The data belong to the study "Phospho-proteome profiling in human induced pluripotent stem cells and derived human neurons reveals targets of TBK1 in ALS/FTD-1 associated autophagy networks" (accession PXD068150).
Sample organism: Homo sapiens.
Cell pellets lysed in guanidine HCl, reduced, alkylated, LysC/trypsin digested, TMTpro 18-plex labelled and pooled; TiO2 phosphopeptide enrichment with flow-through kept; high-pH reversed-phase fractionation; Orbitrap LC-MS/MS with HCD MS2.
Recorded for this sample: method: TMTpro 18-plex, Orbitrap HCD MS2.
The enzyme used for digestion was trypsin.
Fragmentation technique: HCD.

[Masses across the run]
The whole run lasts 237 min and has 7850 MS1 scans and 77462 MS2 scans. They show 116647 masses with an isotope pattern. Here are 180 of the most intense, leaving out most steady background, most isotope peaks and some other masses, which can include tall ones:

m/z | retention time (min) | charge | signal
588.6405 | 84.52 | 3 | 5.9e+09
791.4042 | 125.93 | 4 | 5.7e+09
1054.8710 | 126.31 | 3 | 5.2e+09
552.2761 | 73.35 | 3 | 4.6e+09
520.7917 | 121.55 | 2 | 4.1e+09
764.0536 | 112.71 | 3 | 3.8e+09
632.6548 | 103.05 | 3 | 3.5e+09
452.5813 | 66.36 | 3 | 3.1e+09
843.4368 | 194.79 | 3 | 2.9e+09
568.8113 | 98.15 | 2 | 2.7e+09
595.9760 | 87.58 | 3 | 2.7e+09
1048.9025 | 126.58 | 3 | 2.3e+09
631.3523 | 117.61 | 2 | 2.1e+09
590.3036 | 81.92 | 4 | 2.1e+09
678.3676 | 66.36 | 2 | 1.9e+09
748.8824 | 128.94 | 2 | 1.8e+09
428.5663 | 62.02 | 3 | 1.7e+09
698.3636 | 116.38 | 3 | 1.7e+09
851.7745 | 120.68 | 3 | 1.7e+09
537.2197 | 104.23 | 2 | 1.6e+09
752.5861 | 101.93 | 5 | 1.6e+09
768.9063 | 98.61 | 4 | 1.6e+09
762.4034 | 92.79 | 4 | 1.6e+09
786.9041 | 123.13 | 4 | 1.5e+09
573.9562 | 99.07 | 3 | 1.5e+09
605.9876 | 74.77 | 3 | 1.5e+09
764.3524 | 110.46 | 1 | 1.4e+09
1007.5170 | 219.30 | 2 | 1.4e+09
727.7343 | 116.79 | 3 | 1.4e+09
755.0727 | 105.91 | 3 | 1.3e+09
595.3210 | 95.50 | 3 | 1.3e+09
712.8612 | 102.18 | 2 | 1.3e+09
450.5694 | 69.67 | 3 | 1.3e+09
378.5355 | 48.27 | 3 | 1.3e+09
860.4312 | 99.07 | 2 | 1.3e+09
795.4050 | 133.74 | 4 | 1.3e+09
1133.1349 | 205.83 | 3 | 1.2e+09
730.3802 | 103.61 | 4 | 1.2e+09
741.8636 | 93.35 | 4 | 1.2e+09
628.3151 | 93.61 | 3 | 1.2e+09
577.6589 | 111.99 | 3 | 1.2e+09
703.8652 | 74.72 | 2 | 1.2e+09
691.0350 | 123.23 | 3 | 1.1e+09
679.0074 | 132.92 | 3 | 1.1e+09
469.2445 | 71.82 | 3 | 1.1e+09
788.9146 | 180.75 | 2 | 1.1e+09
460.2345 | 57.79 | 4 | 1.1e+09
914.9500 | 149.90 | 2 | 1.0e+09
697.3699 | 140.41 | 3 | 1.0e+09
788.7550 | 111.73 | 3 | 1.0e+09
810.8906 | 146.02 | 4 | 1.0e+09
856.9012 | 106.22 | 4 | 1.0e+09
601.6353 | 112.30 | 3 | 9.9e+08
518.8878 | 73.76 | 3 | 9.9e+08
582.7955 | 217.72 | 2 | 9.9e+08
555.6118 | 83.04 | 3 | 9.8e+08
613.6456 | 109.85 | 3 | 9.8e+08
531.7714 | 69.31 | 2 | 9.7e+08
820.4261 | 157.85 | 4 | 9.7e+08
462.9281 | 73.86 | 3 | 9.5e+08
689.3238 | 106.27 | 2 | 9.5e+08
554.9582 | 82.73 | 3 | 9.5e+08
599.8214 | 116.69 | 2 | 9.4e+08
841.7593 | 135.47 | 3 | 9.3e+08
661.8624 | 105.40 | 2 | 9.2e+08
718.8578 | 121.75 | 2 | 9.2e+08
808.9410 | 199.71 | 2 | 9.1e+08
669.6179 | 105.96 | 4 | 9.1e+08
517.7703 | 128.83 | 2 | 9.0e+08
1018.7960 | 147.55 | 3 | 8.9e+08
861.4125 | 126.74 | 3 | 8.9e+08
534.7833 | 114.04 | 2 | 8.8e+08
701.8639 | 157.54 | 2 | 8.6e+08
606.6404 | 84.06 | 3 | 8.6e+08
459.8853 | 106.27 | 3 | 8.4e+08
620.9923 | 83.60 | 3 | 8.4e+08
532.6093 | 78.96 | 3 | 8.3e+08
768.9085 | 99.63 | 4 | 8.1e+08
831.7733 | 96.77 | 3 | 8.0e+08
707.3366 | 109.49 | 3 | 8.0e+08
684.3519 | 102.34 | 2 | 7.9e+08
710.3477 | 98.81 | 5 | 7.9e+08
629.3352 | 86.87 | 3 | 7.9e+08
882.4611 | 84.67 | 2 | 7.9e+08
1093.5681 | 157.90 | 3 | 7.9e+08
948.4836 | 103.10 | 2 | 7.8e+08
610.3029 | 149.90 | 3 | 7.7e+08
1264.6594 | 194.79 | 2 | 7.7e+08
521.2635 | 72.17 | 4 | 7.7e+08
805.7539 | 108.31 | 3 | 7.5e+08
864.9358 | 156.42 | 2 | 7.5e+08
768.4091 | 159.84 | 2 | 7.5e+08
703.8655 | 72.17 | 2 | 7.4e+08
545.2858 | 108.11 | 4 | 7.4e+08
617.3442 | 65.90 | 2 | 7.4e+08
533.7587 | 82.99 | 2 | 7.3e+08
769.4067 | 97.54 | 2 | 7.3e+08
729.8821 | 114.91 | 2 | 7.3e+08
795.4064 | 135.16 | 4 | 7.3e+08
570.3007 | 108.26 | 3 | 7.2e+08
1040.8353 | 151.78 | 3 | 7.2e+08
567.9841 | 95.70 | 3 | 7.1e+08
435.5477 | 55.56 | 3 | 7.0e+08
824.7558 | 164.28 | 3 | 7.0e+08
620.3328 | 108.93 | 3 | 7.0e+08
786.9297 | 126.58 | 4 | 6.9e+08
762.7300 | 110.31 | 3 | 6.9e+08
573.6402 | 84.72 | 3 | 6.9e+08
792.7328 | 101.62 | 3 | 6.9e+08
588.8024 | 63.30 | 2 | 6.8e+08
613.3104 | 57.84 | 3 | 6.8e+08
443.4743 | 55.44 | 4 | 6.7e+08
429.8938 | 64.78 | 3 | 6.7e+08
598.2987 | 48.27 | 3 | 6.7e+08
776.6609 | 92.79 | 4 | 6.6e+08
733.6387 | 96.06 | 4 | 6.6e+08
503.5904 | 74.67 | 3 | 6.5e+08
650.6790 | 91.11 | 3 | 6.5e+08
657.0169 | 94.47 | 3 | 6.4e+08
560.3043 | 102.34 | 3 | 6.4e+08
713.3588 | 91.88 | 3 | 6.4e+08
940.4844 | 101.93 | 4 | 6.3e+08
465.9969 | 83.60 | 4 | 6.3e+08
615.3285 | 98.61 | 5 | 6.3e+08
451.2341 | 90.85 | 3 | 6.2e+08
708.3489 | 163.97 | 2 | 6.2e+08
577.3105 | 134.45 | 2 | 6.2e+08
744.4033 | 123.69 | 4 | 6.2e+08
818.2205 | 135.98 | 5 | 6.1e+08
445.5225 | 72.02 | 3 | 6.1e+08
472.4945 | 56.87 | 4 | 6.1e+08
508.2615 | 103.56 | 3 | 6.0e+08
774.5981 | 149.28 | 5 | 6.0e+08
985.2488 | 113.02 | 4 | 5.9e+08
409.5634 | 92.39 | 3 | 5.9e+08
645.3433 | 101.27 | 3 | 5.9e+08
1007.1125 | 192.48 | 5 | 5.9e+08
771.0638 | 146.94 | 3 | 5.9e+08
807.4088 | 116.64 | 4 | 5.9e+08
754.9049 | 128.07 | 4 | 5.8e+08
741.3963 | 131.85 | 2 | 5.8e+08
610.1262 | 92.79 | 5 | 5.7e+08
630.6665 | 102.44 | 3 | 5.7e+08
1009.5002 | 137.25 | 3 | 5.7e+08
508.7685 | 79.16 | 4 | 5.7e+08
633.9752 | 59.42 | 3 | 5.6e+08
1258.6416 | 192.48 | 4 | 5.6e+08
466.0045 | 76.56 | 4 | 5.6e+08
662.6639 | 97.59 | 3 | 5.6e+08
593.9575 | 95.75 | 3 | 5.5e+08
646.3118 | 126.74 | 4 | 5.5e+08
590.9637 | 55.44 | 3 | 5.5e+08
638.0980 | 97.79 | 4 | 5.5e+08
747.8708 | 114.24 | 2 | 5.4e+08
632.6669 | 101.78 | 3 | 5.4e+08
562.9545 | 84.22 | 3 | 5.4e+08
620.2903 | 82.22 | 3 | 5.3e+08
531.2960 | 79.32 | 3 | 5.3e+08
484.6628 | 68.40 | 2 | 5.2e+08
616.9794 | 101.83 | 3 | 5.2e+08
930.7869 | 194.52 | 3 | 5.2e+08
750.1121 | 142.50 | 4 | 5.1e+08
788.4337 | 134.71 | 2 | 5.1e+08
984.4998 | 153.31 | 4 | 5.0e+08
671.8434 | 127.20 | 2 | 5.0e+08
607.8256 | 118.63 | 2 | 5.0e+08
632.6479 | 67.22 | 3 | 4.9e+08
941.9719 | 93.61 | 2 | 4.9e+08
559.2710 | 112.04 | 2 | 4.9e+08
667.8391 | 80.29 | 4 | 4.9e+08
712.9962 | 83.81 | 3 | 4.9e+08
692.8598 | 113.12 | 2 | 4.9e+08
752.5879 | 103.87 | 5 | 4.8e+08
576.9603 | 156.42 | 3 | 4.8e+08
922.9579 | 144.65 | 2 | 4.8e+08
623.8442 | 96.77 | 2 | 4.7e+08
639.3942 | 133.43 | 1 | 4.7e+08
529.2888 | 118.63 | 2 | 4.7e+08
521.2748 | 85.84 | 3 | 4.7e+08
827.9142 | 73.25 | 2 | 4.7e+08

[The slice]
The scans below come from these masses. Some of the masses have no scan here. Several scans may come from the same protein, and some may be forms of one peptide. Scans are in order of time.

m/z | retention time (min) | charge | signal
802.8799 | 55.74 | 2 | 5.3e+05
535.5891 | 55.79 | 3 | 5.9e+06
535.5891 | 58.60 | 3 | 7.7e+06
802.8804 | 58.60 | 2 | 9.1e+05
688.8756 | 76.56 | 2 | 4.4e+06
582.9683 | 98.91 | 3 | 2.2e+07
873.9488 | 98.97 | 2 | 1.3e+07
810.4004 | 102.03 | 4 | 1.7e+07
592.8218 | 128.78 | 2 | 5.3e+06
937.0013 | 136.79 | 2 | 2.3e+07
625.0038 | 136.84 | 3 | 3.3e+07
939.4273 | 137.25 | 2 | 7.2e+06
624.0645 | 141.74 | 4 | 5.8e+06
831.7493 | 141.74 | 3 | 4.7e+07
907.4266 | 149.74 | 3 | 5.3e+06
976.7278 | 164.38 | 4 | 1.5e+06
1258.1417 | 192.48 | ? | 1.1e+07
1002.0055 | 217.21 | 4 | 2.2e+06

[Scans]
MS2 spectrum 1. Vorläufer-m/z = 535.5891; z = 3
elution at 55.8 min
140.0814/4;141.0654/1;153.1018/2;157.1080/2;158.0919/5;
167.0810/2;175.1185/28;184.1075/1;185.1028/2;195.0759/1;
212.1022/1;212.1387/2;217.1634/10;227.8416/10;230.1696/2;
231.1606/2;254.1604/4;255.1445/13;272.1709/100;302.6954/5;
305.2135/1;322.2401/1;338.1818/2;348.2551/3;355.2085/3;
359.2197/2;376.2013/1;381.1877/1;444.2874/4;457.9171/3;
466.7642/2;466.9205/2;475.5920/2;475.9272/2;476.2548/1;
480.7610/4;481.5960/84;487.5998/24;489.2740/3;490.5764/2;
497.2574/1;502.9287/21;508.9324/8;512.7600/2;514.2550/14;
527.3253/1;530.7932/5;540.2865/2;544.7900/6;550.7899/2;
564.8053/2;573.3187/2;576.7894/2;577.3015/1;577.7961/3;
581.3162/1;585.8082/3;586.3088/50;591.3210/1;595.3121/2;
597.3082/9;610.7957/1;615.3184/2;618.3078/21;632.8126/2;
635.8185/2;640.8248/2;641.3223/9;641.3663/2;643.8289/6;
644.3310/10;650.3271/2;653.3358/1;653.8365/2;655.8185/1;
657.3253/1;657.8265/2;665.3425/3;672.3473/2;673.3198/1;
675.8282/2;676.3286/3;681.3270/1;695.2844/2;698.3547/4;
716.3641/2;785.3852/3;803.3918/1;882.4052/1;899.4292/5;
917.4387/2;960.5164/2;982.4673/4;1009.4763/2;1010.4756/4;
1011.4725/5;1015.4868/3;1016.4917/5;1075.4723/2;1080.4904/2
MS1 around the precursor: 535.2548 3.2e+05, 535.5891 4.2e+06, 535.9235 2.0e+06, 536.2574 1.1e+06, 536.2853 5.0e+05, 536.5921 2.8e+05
Peaks accounted for: y(1) +R (175.1185), y(2) +P (272.1709), y(6) (695.2844), b(1)++ +(tmtpro)-R (231.1606), b(7)++ (512.7600), b(8)++ +Q (576.7894), y(1)-H2O (157.1080), y(1)-NH3 (158.0919), y(2)-H2O (254.1604), y(2)-NH3 (255.1445), y(3)-H3PO4 (355.2085), y(5)-H3PO4 (540.2865), y(6)-H3PO4 (597.3082), y(7)-H3PO4 (698.3547), y(8)-H3PO4 (785.3852), y(9)-H3PO4 (899.4292), b(2)-NH3 (591.3210), b(7)-CH4SO (960.5164), b(9)-H3PO4++ (618.3078), prec-H3PO4+++ (502.9287), prec-CH4SO+++ (514.2550), intact tag (305.2135)
Assignment: (tmtpro)-RM(ox)NSTGGQT(ph)PR
P(correct): 99%
From: Protein IWS1 homolog (IWS1, Q96ST2)

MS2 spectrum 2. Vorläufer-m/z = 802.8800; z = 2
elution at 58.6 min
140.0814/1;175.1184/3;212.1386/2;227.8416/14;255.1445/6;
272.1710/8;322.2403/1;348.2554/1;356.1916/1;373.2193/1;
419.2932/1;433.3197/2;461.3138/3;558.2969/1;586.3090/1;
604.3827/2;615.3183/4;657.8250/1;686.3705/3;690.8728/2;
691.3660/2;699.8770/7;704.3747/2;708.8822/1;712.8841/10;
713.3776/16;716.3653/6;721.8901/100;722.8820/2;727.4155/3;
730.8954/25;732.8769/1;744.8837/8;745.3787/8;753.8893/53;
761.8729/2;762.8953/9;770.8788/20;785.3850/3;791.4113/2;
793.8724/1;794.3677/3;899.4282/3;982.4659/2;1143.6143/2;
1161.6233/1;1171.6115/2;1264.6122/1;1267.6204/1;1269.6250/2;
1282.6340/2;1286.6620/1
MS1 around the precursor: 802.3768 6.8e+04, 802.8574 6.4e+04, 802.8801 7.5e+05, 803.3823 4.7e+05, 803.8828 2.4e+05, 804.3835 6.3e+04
Peaks accounted for: y(1) +R (175.1184), y(2) +P (272.1710), y(3) +T (373.2193), y(5) +GQ (558.2969), y(6) +G (615.3183), y(7) +T (716.3653), b(1) +(tmtpro)-R (461.3138), y(2)-NH3 (255.1445), y(3)-NH3 (356.1916), y(8)-H3PO4 (785.3850), y(9)-H3PO4 (899.4282), b(3)-H2O (704.3747), b(4)-H3PO4 (791.4113), a(1) (433.3197), prec-H3PO4++ (753.8893), prec-CH4SO++ (770.8788), prec-H2O++ (793.8724), prec-NH3++ (794.3677)
Assignment: (tmtpro)-RM(ox)NS(ph)TGGQTPR
P(correct): 98%
From: Protein IWS1 homolog (IWS1, Q96ST2)

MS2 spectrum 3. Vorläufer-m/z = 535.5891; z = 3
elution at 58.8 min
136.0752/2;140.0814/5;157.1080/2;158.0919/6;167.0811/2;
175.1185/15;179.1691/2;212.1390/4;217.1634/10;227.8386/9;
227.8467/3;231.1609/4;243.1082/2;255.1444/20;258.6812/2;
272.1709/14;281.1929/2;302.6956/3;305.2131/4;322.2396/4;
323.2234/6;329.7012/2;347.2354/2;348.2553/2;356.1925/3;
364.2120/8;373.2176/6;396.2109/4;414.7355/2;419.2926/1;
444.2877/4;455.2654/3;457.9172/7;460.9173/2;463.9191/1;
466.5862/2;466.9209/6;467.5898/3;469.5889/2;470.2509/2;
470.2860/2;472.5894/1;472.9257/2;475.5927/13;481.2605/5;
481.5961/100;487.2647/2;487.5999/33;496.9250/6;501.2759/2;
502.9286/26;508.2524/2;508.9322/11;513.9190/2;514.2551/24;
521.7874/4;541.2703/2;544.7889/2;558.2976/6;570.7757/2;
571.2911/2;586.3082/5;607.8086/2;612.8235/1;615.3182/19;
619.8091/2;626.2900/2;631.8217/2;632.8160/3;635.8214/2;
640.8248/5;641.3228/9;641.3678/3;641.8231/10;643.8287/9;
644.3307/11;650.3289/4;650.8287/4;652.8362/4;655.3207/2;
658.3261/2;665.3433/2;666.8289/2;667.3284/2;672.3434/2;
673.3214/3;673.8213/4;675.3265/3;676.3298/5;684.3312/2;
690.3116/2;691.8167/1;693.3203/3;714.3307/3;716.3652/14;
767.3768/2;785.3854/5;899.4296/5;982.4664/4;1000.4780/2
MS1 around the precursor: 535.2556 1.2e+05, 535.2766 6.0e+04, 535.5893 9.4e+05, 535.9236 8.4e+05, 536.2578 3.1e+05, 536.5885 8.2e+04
Same precursor as scan 1, but 3 min later. A modification may sit on another residue here, which would move the fragments between the two sites. Recurring here: that scan's b(1)++, y(1) and y(2).
Peaks accounted for: y(1) +R (175.1185), y(2) +P (272.1709), y(3) +T (373.2176), y(4) +Q (501.2759), y(5) +G (558.2976), y(6) +G (615.3182), y(7) +T (716.3652), b(1)++ +(tmtpro)-R (231.1609), y(1)-H2O (157.1080), y(1)-NH3 (158.0919), y(2)-NH3 (255.1444), y(3)-NH3 (356.1925), y(5)-NH3 (541.2703), y(8)-H3PO4 (785.3854), y(9)-H3PO4 (899.4296), b(4)-H3PO4++ (396.2109), b(10)-H3PO4++ (666.8289), prec-H3PO4+++ (502.9286), prec-CH4SO+++ (514.2551), internal GGQ (243.1082), intact tag (305.2131), b(10)-H3PO4++ M+1 (667.3284)
Assignment: (tmtpro)-RM(ox)NS(ph)TGGQTPR
P(correct): 99%
From: Protein IWS1 homolog (IWS1, Q96ST2)

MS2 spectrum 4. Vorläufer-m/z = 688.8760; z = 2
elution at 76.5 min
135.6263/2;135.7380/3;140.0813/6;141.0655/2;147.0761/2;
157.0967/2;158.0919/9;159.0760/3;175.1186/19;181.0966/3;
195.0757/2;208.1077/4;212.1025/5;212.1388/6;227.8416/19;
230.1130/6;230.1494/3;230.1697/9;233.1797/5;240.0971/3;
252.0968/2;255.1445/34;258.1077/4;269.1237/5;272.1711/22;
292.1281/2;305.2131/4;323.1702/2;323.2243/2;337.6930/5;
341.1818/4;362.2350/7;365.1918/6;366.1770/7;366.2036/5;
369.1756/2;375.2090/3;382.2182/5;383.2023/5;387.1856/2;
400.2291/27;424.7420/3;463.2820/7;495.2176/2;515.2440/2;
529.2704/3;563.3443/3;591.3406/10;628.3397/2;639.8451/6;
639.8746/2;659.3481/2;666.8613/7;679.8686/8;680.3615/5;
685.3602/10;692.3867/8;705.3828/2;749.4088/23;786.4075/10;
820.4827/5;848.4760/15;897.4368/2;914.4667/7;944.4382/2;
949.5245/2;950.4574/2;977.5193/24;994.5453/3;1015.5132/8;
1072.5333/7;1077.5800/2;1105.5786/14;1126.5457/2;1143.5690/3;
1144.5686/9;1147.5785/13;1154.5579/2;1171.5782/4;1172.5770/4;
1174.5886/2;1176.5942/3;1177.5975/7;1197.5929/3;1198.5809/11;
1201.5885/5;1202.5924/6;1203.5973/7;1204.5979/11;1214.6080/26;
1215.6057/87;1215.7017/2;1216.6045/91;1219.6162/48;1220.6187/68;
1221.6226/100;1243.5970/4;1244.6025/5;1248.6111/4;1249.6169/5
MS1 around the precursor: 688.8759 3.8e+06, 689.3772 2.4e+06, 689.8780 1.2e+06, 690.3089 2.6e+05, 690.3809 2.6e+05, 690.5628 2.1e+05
Peaks accounted for: y(1) +R (175.1186), y(2) +P (272.1711), y(3) +Q (400.2291), y(4) +E (529.2704), y(5) +V (628.3397), y(6) +G (685.3602), y(7) +T (786.4075), y(8) +Q (914.4667), y(9) +T (1015.5132), b(1) +(tmtpro)-G (362.2350), b(2) +T (463.2820), b(3) +Q (591.3406), b(4) +T (692.3867), b(5) +G (749.4088), b(6) +V (848.4760), b(7) +E (977.5193), b(8) +Q (1105.5786), y(1)-NH3 (158.0919), y(2)-NH3 (255.1445), y(3)-H2O (382.2182), y(3)-NH3 (383.2023), y(8)-NH3 (897.4368), a(3) (563.3443), a(6) (820.4827), a(7) (949.5245), a(8) (1077.5800), prec-H2O++ (679.8686), prec-NH3++ (680.3615), internal TGVE (387.1856), intact tag (305.2131)
Assignment: (tmtpro)-GTQTGVEQPR
P(correct): 99%
From: Msx2-interacting protein (SPEN, Q96T58)

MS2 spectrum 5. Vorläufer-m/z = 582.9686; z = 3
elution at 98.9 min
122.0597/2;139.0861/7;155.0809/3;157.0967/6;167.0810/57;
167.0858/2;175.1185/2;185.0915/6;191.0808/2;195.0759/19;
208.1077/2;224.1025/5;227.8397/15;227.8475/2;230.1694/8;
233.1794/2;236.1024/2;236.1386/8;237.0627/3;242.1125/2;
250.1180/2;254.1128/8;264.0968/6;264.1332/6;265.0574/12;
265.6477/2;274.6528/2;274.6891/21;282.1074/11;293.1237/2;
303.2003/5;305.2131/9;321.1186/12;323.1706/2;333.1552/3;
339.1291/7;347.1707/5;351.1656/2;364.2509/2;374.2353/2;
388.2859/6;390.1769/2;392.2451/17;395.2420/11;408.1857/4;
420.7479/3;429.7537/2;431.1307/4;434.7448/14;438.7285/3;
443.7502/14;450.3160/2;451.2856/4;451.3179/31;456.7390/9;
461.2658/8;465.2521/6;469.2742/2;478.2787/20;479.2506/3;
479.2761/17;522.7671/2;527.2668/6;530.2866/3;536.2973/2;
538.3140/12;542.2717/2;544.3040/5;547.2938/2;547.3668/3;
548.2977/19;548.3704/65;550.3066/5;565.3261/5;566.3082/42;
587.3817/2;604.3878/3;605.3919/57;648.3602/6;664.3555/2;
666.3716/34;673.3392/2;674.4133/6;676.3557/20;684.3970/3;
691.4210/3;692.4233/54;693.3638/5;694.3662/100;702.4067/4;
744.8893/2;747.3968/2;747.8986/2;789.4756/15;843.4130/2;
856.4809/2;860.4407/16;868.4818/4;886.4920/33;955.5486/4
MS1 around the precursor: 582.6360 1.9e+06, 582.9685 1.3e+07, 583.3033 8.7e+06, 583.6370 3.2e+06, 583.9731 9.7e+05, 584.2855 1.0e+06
Peaks accounted for: y(1) +K(tmtpro) (451.3179), y(2) +P (548.3704), y(2)++ (274.6891), y(3) +G (605.3919), y(3)++ (303.2003), y(4) +S (692.4233), y(5) +P (789.4756), y(5)++ (395.2420), y(7)++ +PS(ph) (527.2668), b(1) +(tmtpro)-S (392.2451), b(2) +S (479.2761), b(3) +S (566.3082), b(4) +Q (694.3662), y(3)-H2O (587.3817), y(4)-H2O (674.4133), y(6)-H3PO4++ (429.7537), y(7)-H3PO4 (955.5486), y(7)-H3PO4++ (478.2787), b(2)-H2O (461.2658), b(3)-H2O (548.2977), b(4)-H2O (676.3557), b(6)-H3PO4 (860.4407), a(1) (364.2509), a(2) (451.2856), a(3) (538.3140), a(4) (666.3716), prec-H3PO4+++ (550.3066), internal GP (155.0809), internal PS-CO (157.0967), internal PS-H2O (167.0810), internal PS (185.0915), internal PSG-H2O (224.1025), internal PS(ph)-CO (237.0627), internal PSG (242.1125), internal PS(ph) (265.0574), intact tag (305.2131)
Assignment: (tmtpro)-SSSQPS(ph)PSGPK(tmtpro)
P(correct): 99%
From: Testis-specific basic protein Y 1 (VCY, O14598)

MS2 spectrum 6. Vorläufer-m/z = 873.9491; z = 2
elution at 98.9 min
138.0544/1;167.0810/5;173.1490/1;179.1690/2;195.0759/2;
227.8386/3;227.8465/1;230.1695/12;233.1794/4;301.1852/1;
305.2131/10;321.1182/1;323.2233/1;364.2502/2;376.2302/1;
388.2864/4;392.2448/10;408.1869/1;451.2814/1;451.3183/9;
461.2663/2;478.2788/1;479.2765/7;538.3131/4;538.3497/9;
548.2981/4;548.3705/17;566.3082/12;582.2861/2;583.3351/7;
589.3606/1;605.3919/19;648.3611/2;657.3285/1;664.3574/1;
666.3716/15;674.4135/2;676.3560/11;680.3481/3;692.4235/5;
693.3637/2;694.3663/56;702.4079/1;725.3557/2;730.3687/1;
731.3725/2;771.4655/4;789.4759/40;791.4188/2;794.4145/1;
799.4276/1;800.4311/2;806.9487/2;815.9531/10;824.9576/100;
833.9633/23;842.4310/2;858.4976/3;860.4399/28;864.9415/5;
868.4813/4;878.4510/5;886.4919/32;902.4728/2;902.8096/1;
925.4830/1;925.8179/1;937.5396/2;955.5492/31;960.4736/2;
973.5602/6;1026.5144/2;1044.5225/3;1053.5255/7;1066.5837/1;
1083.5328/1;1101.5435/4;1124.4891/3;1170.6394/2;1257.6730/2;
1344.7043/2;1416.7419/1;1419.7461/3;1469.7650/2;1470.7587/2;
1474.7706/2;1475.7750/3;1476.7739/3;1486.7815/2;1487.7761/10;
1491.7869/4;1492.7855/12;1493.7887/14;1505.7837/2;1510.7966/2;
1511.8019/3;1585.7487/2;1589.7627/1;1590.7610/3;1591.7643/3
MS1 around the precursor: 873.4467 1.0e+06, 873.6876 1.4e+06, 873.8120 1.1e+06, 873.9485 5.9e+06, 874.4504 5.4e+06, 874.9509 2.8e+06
Same neutral mass as scan 5, at another charge and at about the same time. Recurring here: that scan's b(2), b(3), b(4), y(1), y(2), y(3), y(4) and y(5).
Peaks accounted for: y(1) +K(tmtpro) (451.3183), y(2) +P (548.3705), y(3) +G (605.3919), y(4) +S (692.4235), y(5) +P (789.4759), y(7) +PS(ph) (1053.5255), b(1) +(tmtpro)-S (392.2448), b(2) +S (479.2765), b(3) +S (566.3082), b(4) +Q (694.3663), b(5) +P (791.4188), y(4)-H2O (674.4135), y(5)-H2O (771.4655), y(6)-H3PO4 (858.4976), y(7)-H3PO4 (955.5492), y(7)-H3PO4++ (478.2788), y(8)-H2O++ (582.2861), y(9)-H3PO4 (1170.6394), y(10)-H3PO4 (1257.6730), b(2)-H2O (461.2663), b(3)-H2O (548.2981), b(4)-H2O (676.3560), b(6)-H3PO4 (860.4399), b(8)-H3PO4 (1044.5225), b(8)-H2O (1124.4891), b(9)-H3PO4 (1101.5435), a(1) (364.2502), a(2) (451.2814), a(3) (538.3131), a(4) (666.3716), prec-H3PO4++ (824.9576), prec-H2O++ (864.9415), intact tag (305.2131)
Assignment: (tmtpro)-SSSQPS(ph)PSGPK(tmtpro)
P(correct): 99%
From: Testis-specific basic protein Y 1 (VCY, O14598)

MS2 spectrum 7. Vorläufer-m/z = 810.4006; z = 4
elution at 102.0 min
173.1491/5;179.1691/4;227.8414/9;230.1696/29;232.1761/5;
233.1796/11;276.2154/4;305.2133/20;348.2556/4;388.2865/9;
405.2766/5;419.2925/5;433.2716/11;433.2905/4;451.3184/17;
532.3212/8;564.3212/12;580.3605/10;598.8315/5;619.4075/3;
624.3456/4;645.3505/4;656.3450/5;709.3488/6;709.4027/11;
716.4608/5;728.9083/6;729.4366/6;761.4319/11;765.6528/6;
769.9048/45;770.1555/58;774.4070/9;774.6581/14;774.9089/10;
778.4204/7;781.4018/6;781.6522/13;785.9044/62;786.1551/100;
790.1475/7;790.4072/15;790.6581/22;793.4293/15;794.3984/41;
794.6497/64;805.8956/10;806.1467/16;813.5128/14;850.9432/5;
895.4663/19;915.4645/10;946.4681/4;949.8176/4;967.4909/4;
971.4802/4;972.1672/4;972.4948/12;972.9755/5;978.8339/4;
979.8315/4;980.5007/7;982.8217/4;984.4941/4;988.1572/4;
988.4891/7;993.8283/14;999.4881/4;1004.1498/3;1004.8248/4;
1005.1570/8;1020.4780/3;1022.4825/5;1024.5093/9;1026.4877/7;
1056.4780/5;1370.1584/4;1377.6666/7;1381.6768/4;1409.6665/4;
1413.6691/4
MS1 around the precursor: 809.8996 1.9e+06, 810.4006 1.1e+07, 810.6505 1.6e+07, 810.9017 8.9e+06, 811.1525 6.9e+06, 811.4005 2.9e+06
Peaks accounted for: y(1) +K(tmtpro) (451.3184), y(2) +E (580.3605), y(3) +E (709.4027), y(5) +GE (895.4663), y(6) +E (1024.5093), y(7)++ +K(tmtpro) (728.9083), y(8)++ +E (793.4293), y(9)++ +D (850.9432), y(10)++ +E (915.4645), y(11)++ +D (972.9755), y(12)++ +S(ph) (1056.4780), b(1) +(tmtpro)-Q (433.2716), b(2)++ +K(tmtpro) (433.2905), b(4)++ +M(ox)D (564.3212), b(6) +S(ph)D (1409.6665), b(5)-H3PO4++ (598.8315), b(6)-H3PO4++ (656.3450), a(1) (405.2766), prec-H3PO4++++ (785.9044), prec-CH4SO++++ (794.3984), prec-H2O++++ (805.8956), prec-NH3++++ (806.1467), intact tag (305.2133), prec-H3PO4++++ M+1 (786.1551), prec-CH4SO++++ M+1 (794.6497)
Assignment: (tmtpro)-QK(tmtpro)M(ox)DS(ph)DEDEK(tmtpro)EGEEEK(tmtpro)
P(correct): 99%
From: Protein IWS1 homolog (IWS1, Q96ST2)

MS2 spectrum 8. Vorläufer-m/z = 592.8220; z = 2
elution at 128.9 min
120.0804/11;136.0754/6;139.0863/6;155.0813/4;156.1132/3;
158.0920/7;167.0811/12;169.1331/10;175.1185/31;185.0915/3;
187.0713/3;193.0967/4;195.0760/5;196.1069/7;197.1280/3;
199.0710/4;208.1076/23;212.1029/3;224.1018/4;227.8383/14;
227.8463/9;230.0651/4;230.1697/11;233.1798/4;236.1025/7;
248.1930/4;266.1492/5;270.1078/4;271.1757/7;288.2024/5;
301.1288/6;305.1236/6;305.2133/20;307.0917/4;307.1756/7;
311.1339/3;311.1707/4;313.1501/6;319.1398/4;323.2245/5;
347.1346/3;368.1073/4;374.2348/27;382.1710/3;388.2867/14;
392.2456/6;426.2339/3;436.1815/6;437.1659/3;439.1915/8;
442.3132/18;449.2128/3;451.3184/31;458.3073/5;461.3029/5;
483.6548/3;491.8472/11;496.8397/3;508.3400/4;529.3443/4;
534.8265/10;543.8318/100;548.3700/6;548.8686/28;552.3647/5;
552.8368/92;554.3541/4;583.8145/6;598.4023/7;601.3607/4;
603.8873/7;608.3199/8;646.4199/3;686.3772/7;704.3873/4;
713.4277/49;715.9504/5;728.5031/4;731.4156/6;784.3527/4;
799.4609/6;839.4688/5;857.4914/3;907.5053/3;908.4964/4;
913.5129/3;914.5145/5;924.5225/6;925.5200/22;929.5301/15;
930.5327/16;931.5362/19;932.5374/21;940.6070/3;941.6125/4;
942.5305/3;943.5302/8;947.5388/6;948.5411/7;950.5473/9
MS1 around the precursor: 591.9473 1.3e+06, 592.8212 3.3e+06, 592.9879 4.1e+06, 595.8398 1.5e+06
Peaks accounted for: y(1) +R (175.1185), y(2) +L (288.2024), y(4) +GI (458.3073), y(5) +A (529.3443), y(7) +PS (713.4277), b(5) (784.3527), y(1)-NH3 (158.0920), y(2)-NH3 (271.1757), b(5)-H3PO4 (686.3772), b(6)-H3PO4 (799.4609), prec-H3PO4++ (543.8318), prec-H2O++ (583.8145), internal PSAG (313.1501), internal PSAGI (426.2339), intact tag (305.2133)
Assignment: (tmtpro)-S(ph)PSAGILR
P(correct): 98%
From: Cell division cycle-associated protein 3 (CDCA3, Q99618)

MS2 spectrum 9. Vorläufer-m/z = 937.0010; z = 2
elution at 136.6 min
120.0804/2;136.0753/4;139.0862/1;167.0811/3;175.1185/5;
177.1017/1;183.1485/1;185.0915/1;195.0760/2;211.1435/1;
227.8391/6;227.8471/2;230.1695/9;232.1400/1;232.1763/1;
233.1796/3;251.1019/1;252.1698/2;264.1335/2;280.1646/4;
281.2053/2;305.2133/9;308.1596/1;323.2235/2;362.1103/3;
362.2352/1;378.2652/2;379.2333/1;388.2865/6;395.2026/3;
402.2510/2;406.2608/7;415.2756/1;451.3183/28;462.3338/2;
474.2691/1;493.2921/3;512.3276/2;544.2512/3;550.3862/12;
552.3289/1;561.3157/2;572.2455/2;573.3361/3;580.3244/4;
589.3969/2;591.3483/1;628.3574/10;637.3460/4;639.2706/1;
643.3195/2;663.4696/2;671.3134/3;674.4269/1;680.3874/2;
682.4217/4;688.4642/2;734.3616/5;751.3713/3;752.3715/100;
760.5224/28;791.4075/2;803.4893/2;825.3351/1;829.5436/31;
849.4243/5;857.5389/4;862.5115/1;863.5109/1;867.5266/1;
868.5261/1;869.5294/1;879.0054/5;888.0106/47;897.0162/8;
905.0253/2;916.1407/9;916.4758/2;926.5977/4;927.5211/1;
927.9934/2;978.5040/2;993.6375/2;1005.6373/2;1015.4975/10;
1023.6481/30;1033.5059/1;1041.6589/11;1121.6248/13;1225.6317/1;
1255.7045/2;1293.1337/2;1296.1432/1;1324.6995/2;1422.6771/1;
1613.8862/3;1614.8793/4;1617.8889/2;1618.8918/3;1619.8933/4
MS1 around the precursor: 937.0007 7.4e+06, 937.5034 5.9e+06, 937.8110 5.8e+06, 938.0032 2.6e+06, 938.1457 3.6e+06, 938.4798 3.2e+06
Peaks accounted for: y(1) +K(tmtpro) (451.3183), y(2) +V (550.3862), y(3) +L (663.4696), y(4) +P (760.5224), y(5) +S(ph) (927.5211), y(7) +PP (1121.6248), y(7)++ (561.3157), b(1) +(tmtpro)-T (406.2608), b(2) +S (493.2921), b(3) +S (580.3244), b(4) +G (637.3460), b(5) +D (752.3715), b(6) +P (849.4243), b(11) (1422.6771), y(5)-H3PO4 (829.5436), y(6)-H3PO4 (926.5977), y(7)-H3PO4 (1023.6481), y(7)-H3PO4++ (512.3276), b(8)-H3PO4 (1015.4975), b(10)-H3PO4 (1225.6317), b(11)-H3PO4 (1324.6995), a(1) (378.2652), a(3) (552.3289), prec-H3PO4++ (888.0106), prec-H2O++ (927.9934), internal PL-CO (183.1485), internal PL (211.1435), internal PPS(ph) (362.1103), internal PPS(ph)PL (572.2455), internal PPS(ph)PLV (671.3134), intact tag (305.2133)
Assignment: (tmtpro)-TSSGDPPS(ph)PLVK(tmtpro)
P(correct): 99%
From: Cell division cycle-associated protein 3 (CDCA3, Q99618)

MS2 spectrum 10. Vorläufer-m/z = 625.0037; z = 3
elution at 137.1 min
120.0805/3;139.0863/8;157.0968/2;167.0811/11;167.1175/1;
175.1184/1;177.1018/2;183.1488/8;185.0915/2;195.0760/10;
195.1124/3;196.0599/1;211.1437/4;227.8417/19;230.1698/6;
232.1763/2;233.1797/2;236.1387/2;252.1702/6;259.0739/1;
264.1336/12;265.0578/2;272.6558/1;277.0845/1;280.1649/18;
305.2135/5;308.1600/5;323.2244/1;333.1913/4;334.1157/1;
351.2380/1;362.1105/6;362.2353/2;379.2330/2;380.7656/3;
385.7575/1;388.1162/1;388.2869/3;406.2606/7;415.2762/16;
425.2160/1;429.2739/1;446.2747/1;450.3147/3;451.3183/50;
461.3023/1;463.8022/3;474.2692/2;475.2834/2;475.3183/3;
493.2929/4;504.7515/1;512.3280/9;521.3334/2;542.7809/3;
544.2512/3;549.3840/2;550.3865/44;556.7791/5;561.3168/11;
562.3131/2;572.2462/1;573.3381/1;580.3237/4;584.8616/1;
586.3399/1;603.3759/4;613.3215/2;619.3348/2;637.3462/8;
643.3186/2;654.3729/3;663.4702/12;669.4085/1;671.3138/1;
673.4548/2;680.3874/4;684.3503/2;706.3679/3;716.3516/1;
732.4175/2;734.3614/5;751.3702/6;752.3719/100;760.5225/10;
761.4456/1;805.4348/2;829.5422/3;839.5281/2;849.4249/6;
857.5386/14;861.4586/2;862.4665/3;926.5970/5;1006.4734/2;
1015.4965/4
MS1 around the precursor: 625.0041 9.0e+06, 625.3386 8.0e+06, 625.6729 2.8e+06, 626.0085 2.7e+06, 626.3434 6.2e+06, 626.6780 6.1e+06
The same neutral mass as scan 9, in a different charge state and at about the same time. The peaks in common include that scan's b(4), b(5), b(6), y(1), y(2), y(3), y(4) and y(7)++.
Peaks accounted for: y(1) +K(tmtpro) (451.3183), y(2) +V (550.3865), y(3) +L (663.4702), y(4) +P (760.5225), y(4)++ (380.7656), y(7)++ +PPS(ph) (561.3168), b(1) +(tmtpro)-T (406.2606), b(2) +S (493.2929), b(3) +S (580.3237), b(4) +G (637.3462), b(5) +D (752.3719), b(6) +P (849.4249), y(5)-H3PO4 (829.5422), y(5)-H3PO4++ (415.2762), y(6)-H3PO4 (926.5970), y(6)-H3PO4++ (463.8022), y(7)-H3PO4++ (512.3280), b(2)-H2O (475.2834), b(3)-H2O (562.3131), b(8)-H3PO4 (1015.4965), internal PP-CO (167.1175), internal PL-CO (183.1488), internal PP (195.1124), internal PL (211.1437), internal PS(ph) (265.0578), internal PPS(ph) (362.1105), internal PPS(ph)PL (572.2462), internal PPS(ph)PLV (671.3138), intact tag (305.2135)
Assignment: (tmtpro)-TSSGDPPS(ph)PLVK(tmtpro)
P(correct): 99%
From: Cell division cycle-associated protein 3 (CDCA3, Q99618)

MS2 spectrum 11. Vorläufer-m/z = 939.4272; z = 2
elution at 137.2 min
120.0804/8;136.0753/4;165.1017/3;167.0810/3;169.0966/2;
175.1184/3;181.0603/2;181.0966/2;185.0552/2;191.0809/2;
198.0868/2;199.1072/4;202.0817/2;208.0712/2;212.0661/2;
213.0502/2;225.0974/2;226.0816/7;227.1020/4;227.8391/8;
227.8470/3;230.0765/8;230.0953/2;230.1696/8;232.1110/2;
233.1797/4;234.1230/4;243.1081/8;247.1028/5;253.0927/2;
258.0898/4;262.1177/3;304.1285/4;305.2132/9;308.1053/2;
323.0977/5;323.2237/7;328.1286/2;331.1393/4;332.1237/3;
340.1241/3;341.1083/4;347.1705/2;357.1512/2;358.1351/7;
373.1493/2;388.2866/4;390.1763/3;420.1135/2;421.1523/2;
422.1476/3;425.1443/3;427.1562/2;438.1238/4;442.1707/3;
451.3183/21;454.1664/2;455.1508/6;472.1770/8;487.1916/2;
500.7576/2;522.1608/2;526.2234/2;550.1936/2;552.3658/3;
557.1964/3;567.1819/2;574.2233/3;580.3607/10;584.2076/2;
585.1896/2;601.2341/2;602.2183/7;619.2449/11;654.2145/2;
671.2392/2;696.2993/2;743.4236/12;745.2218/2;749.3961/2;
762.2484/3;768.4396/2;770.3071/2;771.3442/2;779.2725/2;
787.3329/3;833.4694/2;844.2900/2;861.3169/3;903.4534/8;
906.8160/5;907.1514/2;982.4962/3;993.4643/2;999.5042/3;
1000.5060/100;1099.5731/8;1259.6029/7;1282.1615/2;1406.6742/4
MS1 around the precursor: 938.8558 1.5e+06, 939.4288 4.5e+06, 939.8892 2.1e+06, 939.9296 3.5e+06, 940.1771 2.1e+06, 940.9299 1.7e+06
Peaks accounted for: y(1) +K(tmtpro) (451.3183), y(2) +E (580.3607), y(3) +Y (743.4236), y(4) +C(cam) (903.4534), y(5) +P (1000.5060), y(6) +V (1099.5731), y(7) +C(cam) (1259.6029), y(8) +F (1406.6742), b(2) +DN (230.0765), b(3) +Q (358.1351), b(4) +N (472.1770), b(5) +F (619.2449), b(6) +C(cam) (779.2725), y(5)-H2O (982.4962), b(2)-H2O (212.0661), b(2)-NH3 (213.0502), b(3)-H2O (340.1241), b(3)-NH3 (341.1083), b(4)-H2O (454.1664), b(4)-NH3 (455.1508), b(5)-H2O (601.2341), b(5)-NH3 (602.2183), b(6)-NH3 (762.2484), b(7)-NH3 (861.3169), a(2) (202.0817), internal PC(cam)-CO (230.0953), internal NF-CO (234.1230), internal NQ (243.1081), internal PC(cam) (258.0898), internal NF (262.1177), internal FC(cam) (308.1053), internal NQN (357.1512), internal QNF (390.1763), internal PC(cam)Y (421.1523), internal NFC(cam) (422.1476), internal PC(cam)YE (550.1936), imm(F) (120.0804), imm(Y) (136.0753), intact tag (305.2132)
Assignment: DNQNFC(cam)VPC(cam)YEK(tmtpro)
P(correct): 99%
From: Four and a half LIM domains protein 2 (FHL2, Q14192)

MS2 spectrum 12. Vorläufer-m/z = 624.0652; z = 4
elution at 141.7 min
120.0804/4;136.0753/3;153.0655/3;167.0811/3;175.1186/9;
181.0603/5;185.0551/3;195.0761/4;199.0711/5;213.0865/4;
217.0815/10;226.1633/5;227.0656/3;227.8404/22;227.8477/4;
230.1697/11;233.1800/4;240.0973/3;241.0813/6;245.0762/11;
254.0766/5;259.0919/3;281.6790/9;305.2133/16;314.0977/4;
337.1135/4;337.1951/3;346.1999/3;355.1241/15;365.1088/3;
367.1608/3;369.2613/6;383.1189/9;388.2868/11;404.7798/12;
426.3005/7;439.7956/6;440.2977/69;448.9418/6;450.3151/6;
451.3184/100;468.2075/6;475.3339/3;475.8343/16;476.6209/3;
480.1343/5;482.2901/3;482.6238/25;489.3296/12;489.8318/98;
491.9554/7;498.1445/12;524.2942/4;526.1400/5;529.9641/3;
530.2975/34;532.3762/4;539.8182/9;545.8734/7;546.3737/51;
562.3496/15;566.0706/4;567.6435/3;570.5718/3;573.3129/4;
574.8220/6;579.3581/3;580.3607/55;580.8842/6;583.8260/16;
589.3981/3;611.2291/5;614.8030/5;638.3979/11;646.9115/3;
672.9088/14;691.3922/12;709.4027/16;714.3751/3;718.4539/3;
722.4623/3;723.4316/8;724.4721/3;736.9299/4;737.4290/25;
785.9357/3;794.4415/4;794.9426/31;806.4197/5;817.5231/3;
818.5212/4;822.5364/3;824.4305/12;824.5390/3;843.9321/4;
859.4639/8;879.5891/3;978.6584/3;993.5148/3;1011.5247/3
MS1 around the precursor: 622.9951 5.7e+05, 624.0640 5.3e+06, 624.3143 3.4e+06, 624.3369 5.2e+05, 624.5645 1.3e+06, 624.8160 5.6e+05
Peaks accounted for: y(1) +K(tmtpro) (451.3184), y(1)++ (226.1633), y(2) +E (580.3607), y(3) +E (709.4027), y(4) +D (824.4305), b(1)++ +(tmtpro)-K(tmtpro) (369.2613), b(2)++ +A (404.7798), b(3) +A (879.5891), b(3)++ (440.2977), b(4) +V (978.6584), b(4)++ (489.8318), b(5)++ +L (546.3737), y(2)-H2O (562.3496), y(2)-H2O++ (281.6790), y(3)-H2O (691.3922), y(3)-H2O++ (346.1999), y(4)-H2O (806.4197), b(6)-H3PO4++ (580.8842), b(7)-H3PO4++ (638.3979), b(10)-H3PO4++ (843.9321), internal ED-CO (217.0815), internal ED-H2O (227.0656), internal EE-H2O (241.0813), internal ED (245.0762), internal EE (259.0919), intact tag (305.2133)
Assignment: (tmtpro)-K(tmtpro)AAVLS(ph)DS(ph)EDEEK(tmtpro)
P(correct): 99%
From: Protein IWS1 homolog (IWS1, Q96ST2)

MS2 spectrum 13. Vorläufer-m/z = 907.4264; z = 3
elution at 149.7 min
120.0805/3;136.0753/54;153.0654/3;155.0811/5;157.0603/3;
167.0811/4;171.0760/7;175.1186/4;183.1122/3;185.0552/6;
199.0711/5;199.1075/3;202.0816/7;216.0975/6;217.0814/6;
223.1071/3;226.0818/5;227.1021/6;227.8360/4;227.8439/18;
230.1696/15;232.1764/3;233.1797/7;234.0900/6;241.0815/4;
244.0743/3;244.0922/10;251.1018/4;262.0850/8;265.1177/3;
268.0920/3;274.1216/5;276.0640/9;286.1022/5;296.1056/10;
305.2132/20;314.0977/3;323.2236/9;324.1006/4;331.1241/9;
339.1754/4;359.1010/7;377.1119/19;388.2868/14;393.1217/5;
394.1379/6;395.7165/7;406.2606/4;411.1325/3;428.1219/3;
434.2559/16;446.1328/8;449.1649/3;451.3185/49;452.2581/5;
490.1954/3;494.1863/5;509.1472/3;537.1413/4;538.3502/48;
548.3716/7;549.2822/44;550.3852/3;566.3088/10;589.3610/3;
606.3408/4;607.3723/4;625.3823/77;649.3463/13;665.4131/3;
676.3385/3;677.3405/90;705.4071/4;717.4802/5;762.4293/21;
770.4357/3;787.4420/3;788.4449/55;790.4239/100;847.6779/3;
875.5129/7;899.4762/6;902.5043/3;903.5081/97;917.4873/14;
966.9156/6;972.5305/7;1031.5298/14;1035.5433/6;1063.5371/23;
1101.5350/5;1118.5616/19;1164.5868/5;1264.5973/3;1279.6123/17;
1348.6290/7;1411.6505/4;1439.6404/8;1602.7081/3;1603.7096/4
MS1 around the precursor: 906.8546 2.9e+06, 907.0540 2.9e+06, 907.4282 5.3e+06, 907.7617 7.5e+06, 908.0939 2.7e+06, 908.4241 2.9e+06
Peaks accounted for: y(1) +K(tmtpro) (451.3185), y(2) +S (538.3502), y(3) +S (625.3823), y(4) +Y (788.4449), y(5) +E (917.4873), y(6) +N (1031.5298), y(7) +S (1118.5616), b(1) +(tmtpro)-E (434.2559), b(2) +D (549.2822), b(3) +Q (677.3405), b(4) +L (790.4239), b(5) +L (903.5081), b(6) +C(cam) (1063.5371), b(7) +T (1164.5868), b(8) +D (1279.6123), b(9) +C(cam) (1439.6404), b(10) +Y (1602.7081), y(3)-H2O (607.3723), y(4)-H2O (770.4357), y(5)-H2O (899.4762), y(7)-NH3 (1101.5350), y(8)-NH3 (1264.5973), a(1) (406.2606), a(3) (649.3463), a(4) (762.4293), a(5) (875.5129), a(6) (1035.5433), a(9) (1411.6505), internal TD-H2O (199.0711), internal SN (202.0816), internal DQ-CO (216.0975), internal TD (217.0814), internal YS-CO (223.1071), internal C(cam)T-CO (234.0900), internal C(cam)T-H2O (244.0743), internal DQ (244.0922), internal YS (251.1018), internal C(cam)T (262.0850), internal LC(cam) (274.1216), internal DC(cam) (276.0640), internal C(cam)Y-CO (296.1056), internal C(cam)Y (324.1006), internal SNE (331.1241), internal C(cam)TD-H2O (359.1010), internal C(cam)TD (377.1119), internal C(cam)YS-H2O (393.1217), internal C(cam)YS (411.1325), internal LC(cam)TD (490.1954), internal YSNE (494.1863), internal C(cam)TDC(cam) (537.1413), imm(Y) (136.0753), intact tag (305.2132), b(10) M+1 (1603.7096)
Assignment: (tmtpro)-EDQLLC(cam)TDC(cam)YSNEYSSK(tmtpro)
P(correct): 99%
From: Four and a half LIM domains protein 2 (FHL2, Q14192)

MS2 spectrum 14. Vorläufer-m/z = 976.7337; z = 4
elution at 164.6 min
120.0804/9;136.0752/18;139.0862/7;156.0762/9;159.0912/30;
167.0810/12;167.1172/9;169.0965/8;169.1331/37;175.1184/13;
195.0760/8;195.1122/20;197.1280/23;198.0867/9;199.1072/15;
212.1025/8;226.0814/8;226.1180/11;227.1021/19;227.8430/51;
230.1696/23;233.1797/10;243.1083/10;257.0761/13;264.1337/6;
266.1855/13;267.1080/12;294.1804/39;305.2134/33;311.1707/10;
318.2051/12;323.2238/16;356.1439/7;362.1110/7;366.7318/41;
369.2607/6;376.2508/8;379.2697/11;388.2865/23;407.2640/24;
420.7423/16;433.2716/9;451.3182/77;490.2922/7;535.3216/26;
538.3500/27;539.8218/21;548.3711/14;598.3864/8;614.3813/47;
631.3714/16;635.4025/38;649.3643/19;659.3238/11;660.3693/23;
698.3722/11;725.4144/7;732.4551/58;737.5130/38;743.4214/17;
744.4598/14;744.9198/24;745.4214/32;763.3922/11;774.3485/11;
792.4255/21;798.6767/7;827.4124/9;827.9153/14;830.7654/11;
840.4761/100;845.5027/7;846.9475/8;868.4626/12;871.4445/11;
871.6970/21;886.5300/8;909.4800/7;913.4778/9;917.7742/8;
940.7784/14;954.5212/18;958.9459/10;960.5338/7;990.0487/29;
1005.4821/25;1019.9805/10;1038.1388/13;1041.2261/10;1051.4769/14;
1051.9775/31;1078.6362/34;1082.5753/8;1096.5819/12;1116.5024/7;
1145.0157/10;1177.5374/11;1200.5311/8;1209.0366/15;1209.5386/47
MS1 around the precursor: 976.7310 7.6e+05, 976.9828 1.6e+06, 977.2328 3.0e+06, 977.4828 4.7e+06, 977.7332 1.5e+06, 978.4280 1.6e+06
Peaks accounted for: no ion series assigned
Assignment: unknown

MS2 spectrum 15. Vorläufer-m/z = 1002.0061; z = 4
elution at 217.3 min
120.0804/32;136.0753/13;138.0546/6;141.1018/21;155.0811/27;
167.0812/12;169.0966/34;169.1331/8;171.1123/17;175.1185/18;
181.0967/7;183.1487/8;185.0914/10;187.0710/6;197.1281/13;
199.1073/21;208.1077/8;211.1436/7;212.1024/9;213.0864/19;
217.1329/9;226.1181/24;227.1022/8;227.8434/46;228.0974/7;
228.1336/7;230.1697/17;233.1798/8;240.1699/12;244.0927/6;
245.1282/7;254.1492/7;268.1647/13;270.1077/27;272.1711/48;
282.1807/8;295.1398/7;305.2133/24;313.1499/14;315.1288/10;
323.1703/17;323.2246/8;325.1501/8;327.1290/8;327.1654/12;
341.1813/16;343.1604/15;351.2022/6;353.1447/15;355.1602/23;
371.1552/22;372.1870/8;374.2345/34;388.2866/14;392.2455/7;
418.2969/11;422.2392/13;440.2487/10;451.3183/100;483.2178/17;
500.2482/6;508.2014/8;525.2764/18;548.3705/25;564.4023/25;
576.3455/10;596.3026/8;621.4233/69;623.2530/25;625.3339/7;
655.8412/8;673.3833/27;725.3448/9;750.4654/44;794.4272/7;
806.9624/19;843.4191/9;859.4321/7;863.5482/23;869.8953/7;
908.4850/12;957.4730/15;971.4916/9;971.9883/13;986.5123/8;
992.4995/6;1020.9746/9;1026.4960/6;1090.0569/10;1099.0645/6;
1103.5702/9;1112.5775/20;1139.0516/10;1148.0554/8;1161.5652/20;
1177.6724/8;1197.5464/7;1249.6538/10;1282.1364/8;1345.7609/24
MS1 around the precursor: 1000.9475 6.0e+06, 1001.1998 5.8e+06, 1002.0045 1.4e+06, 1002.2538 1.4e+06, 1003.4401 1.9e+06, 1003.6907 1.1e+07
Peaks accounted for: y(1) +K(tmtpro) (451.3183), y(2) +L (564.4023), y(3) +G (621.4233), y(4) +E (750.4654), y(5) +L (863.5482), y(8) +GEQ (1177.6724), y(10) +PA (1345.7609), y(10)++ (673.3833), y(13)++ +PGL (806.9624), b(12)++ (843.4191), b(14)++ +VE (957.4730), b(9)-H3PO4 (1249.6538), b(9)-H3PO4++ (625.3339), b(12)-H3PO4++ (794.4272), b(14)-H3PO4++ (908.4850), b(18)-H3PO4++ (1148.0554), internal PAG (226.1181), internal PGL (268.1647), internal LPA (282.1807), internal GEQ (315.1288), internal PQP (323.1703), internal PAGE (355.1602), internal TPIQ (440.2487), internal PAGEQ (483.2178), internal PAGEQL (596.3026), intact tag (305.2133)
Assignment: (tmtpro)-S(ph)PS(ph)AGILRTPIQVESS(ph)PQPGLPAGEQLEGLK(tmtpro)
P(correct): 30%
Runners-up: (tmtpro)-SPS(ph)AGILRT(ph)PIQVESS(ph)PQPGLPAGEQLEGLK(tmtpro) 25%; (tmtpro)-S(ph)PSAGILRT(ph)PIQVESS(ph)PQPGLPAGEQLEGLK(tmtpro) 15%; (tmtpro)-S(ph)PS(ph)AGILRTPIQVES(ph)SPQPGLPAGEQLEGLK(tmtpro) 5%
Same sequence; the site is what is uncertain.
From: Cell division cycle-associated protein 3 (CDCA3, Q99618), if the peptide is right

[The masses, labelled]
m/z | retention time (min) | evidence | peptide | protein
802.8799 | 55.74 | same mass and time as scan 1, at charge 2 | (tmtpro)-RM(ox)NSTGGQT(ph)PR | IWS1
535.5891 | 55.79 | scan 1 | (tmtpro)-RM(ox)NSTGGQT(ph)PR | IWS1
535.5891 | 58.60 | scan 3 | (tmtpro)-RM(ox)NS(ph)TGGQTPR | IWS1
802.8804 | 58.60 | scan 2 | (tmtpro)-RM(ox)NS(ph)TGGQTPR | IWS1
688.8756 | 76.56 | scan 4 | (tmtpro)-GTQTGVEQPR | SPEN
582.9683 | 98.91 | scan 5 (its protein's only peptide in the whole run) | (tmtpro)-SSSQPS(ph)PSGPK(tmtpro) | VCY (rests on one peptide)
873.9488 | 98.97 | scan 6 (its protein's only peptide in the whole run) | (tmtpro)-SSSQPS(ph)PSGPK(tmtpro) | VCY (rests on one peptide)
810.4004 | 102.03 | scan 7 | (tmtpro)-QK(tmtpro)M(ox)DS(ph)DEDEK(tmtpro)EGEEEK(tmtpro) | IWS1
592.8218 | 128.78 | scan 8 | (tmtpro)-S(ph)PSAGILR | CDCA3
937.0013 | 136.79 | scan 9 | (tmtpro)-TSSGDPPS(ph)PLVK(tmtpro) | CDCA3
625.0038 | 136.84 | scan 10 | (tmtpro)-TSSGDPPS(ph)PLVK(tmtpro) | CDCA3
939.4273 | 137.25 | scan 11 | DNQNFC(cam)VPC(cam)YEK(tmtpro) | FHL2
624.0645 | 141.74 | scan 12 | (tmtpro)-K(tmtpro)AAVLS(ph)DS(ph)EDEEK(tmtpro) | IWS1
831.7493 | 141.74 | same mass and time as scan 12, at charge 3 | (tmtpro)-K(tmtpro)AAVLS(ph)DS(ph)EDEEK(tmtpro) | IWS1
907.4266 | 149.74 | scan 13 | (tmtpro)-EDQLLC(cam)TDC(cam)YSNEYSSK(tmtpro) | FHL2
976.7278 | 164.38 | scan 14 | unassigned | -
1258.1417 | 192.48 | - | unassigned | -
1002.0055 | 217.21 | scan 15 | (tmtpro)-S(ph)PS(ph)AGILRTPIQVESS(ph)PQPGLPAGEQLEGLK(tmtpro) (only a guess) | CDCA3, if the peptide is right

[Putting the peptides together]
- Scans 1, 2, 3, 7 and 12: 3 peptides of Protein IWS1 homolog (IWS1, Q96ST2). These scans cover residues 373-388, 393-405 and 717-727 of its 819 residues.
- Scans 8, 9 and 10: 2 peptides of Cell division cycle-associated protein 3 (CDCA3, Q99618). These scans cover residues 29-36 and 80-91 of its 268 residues. Scan 15 may belong here too.
- Scans 11 and 13: 2 peptides of Four and a half LIM domains protein 2 (FHL2, Q14192). These scans cover residues 84-100 and 145-156 of its 279 residues.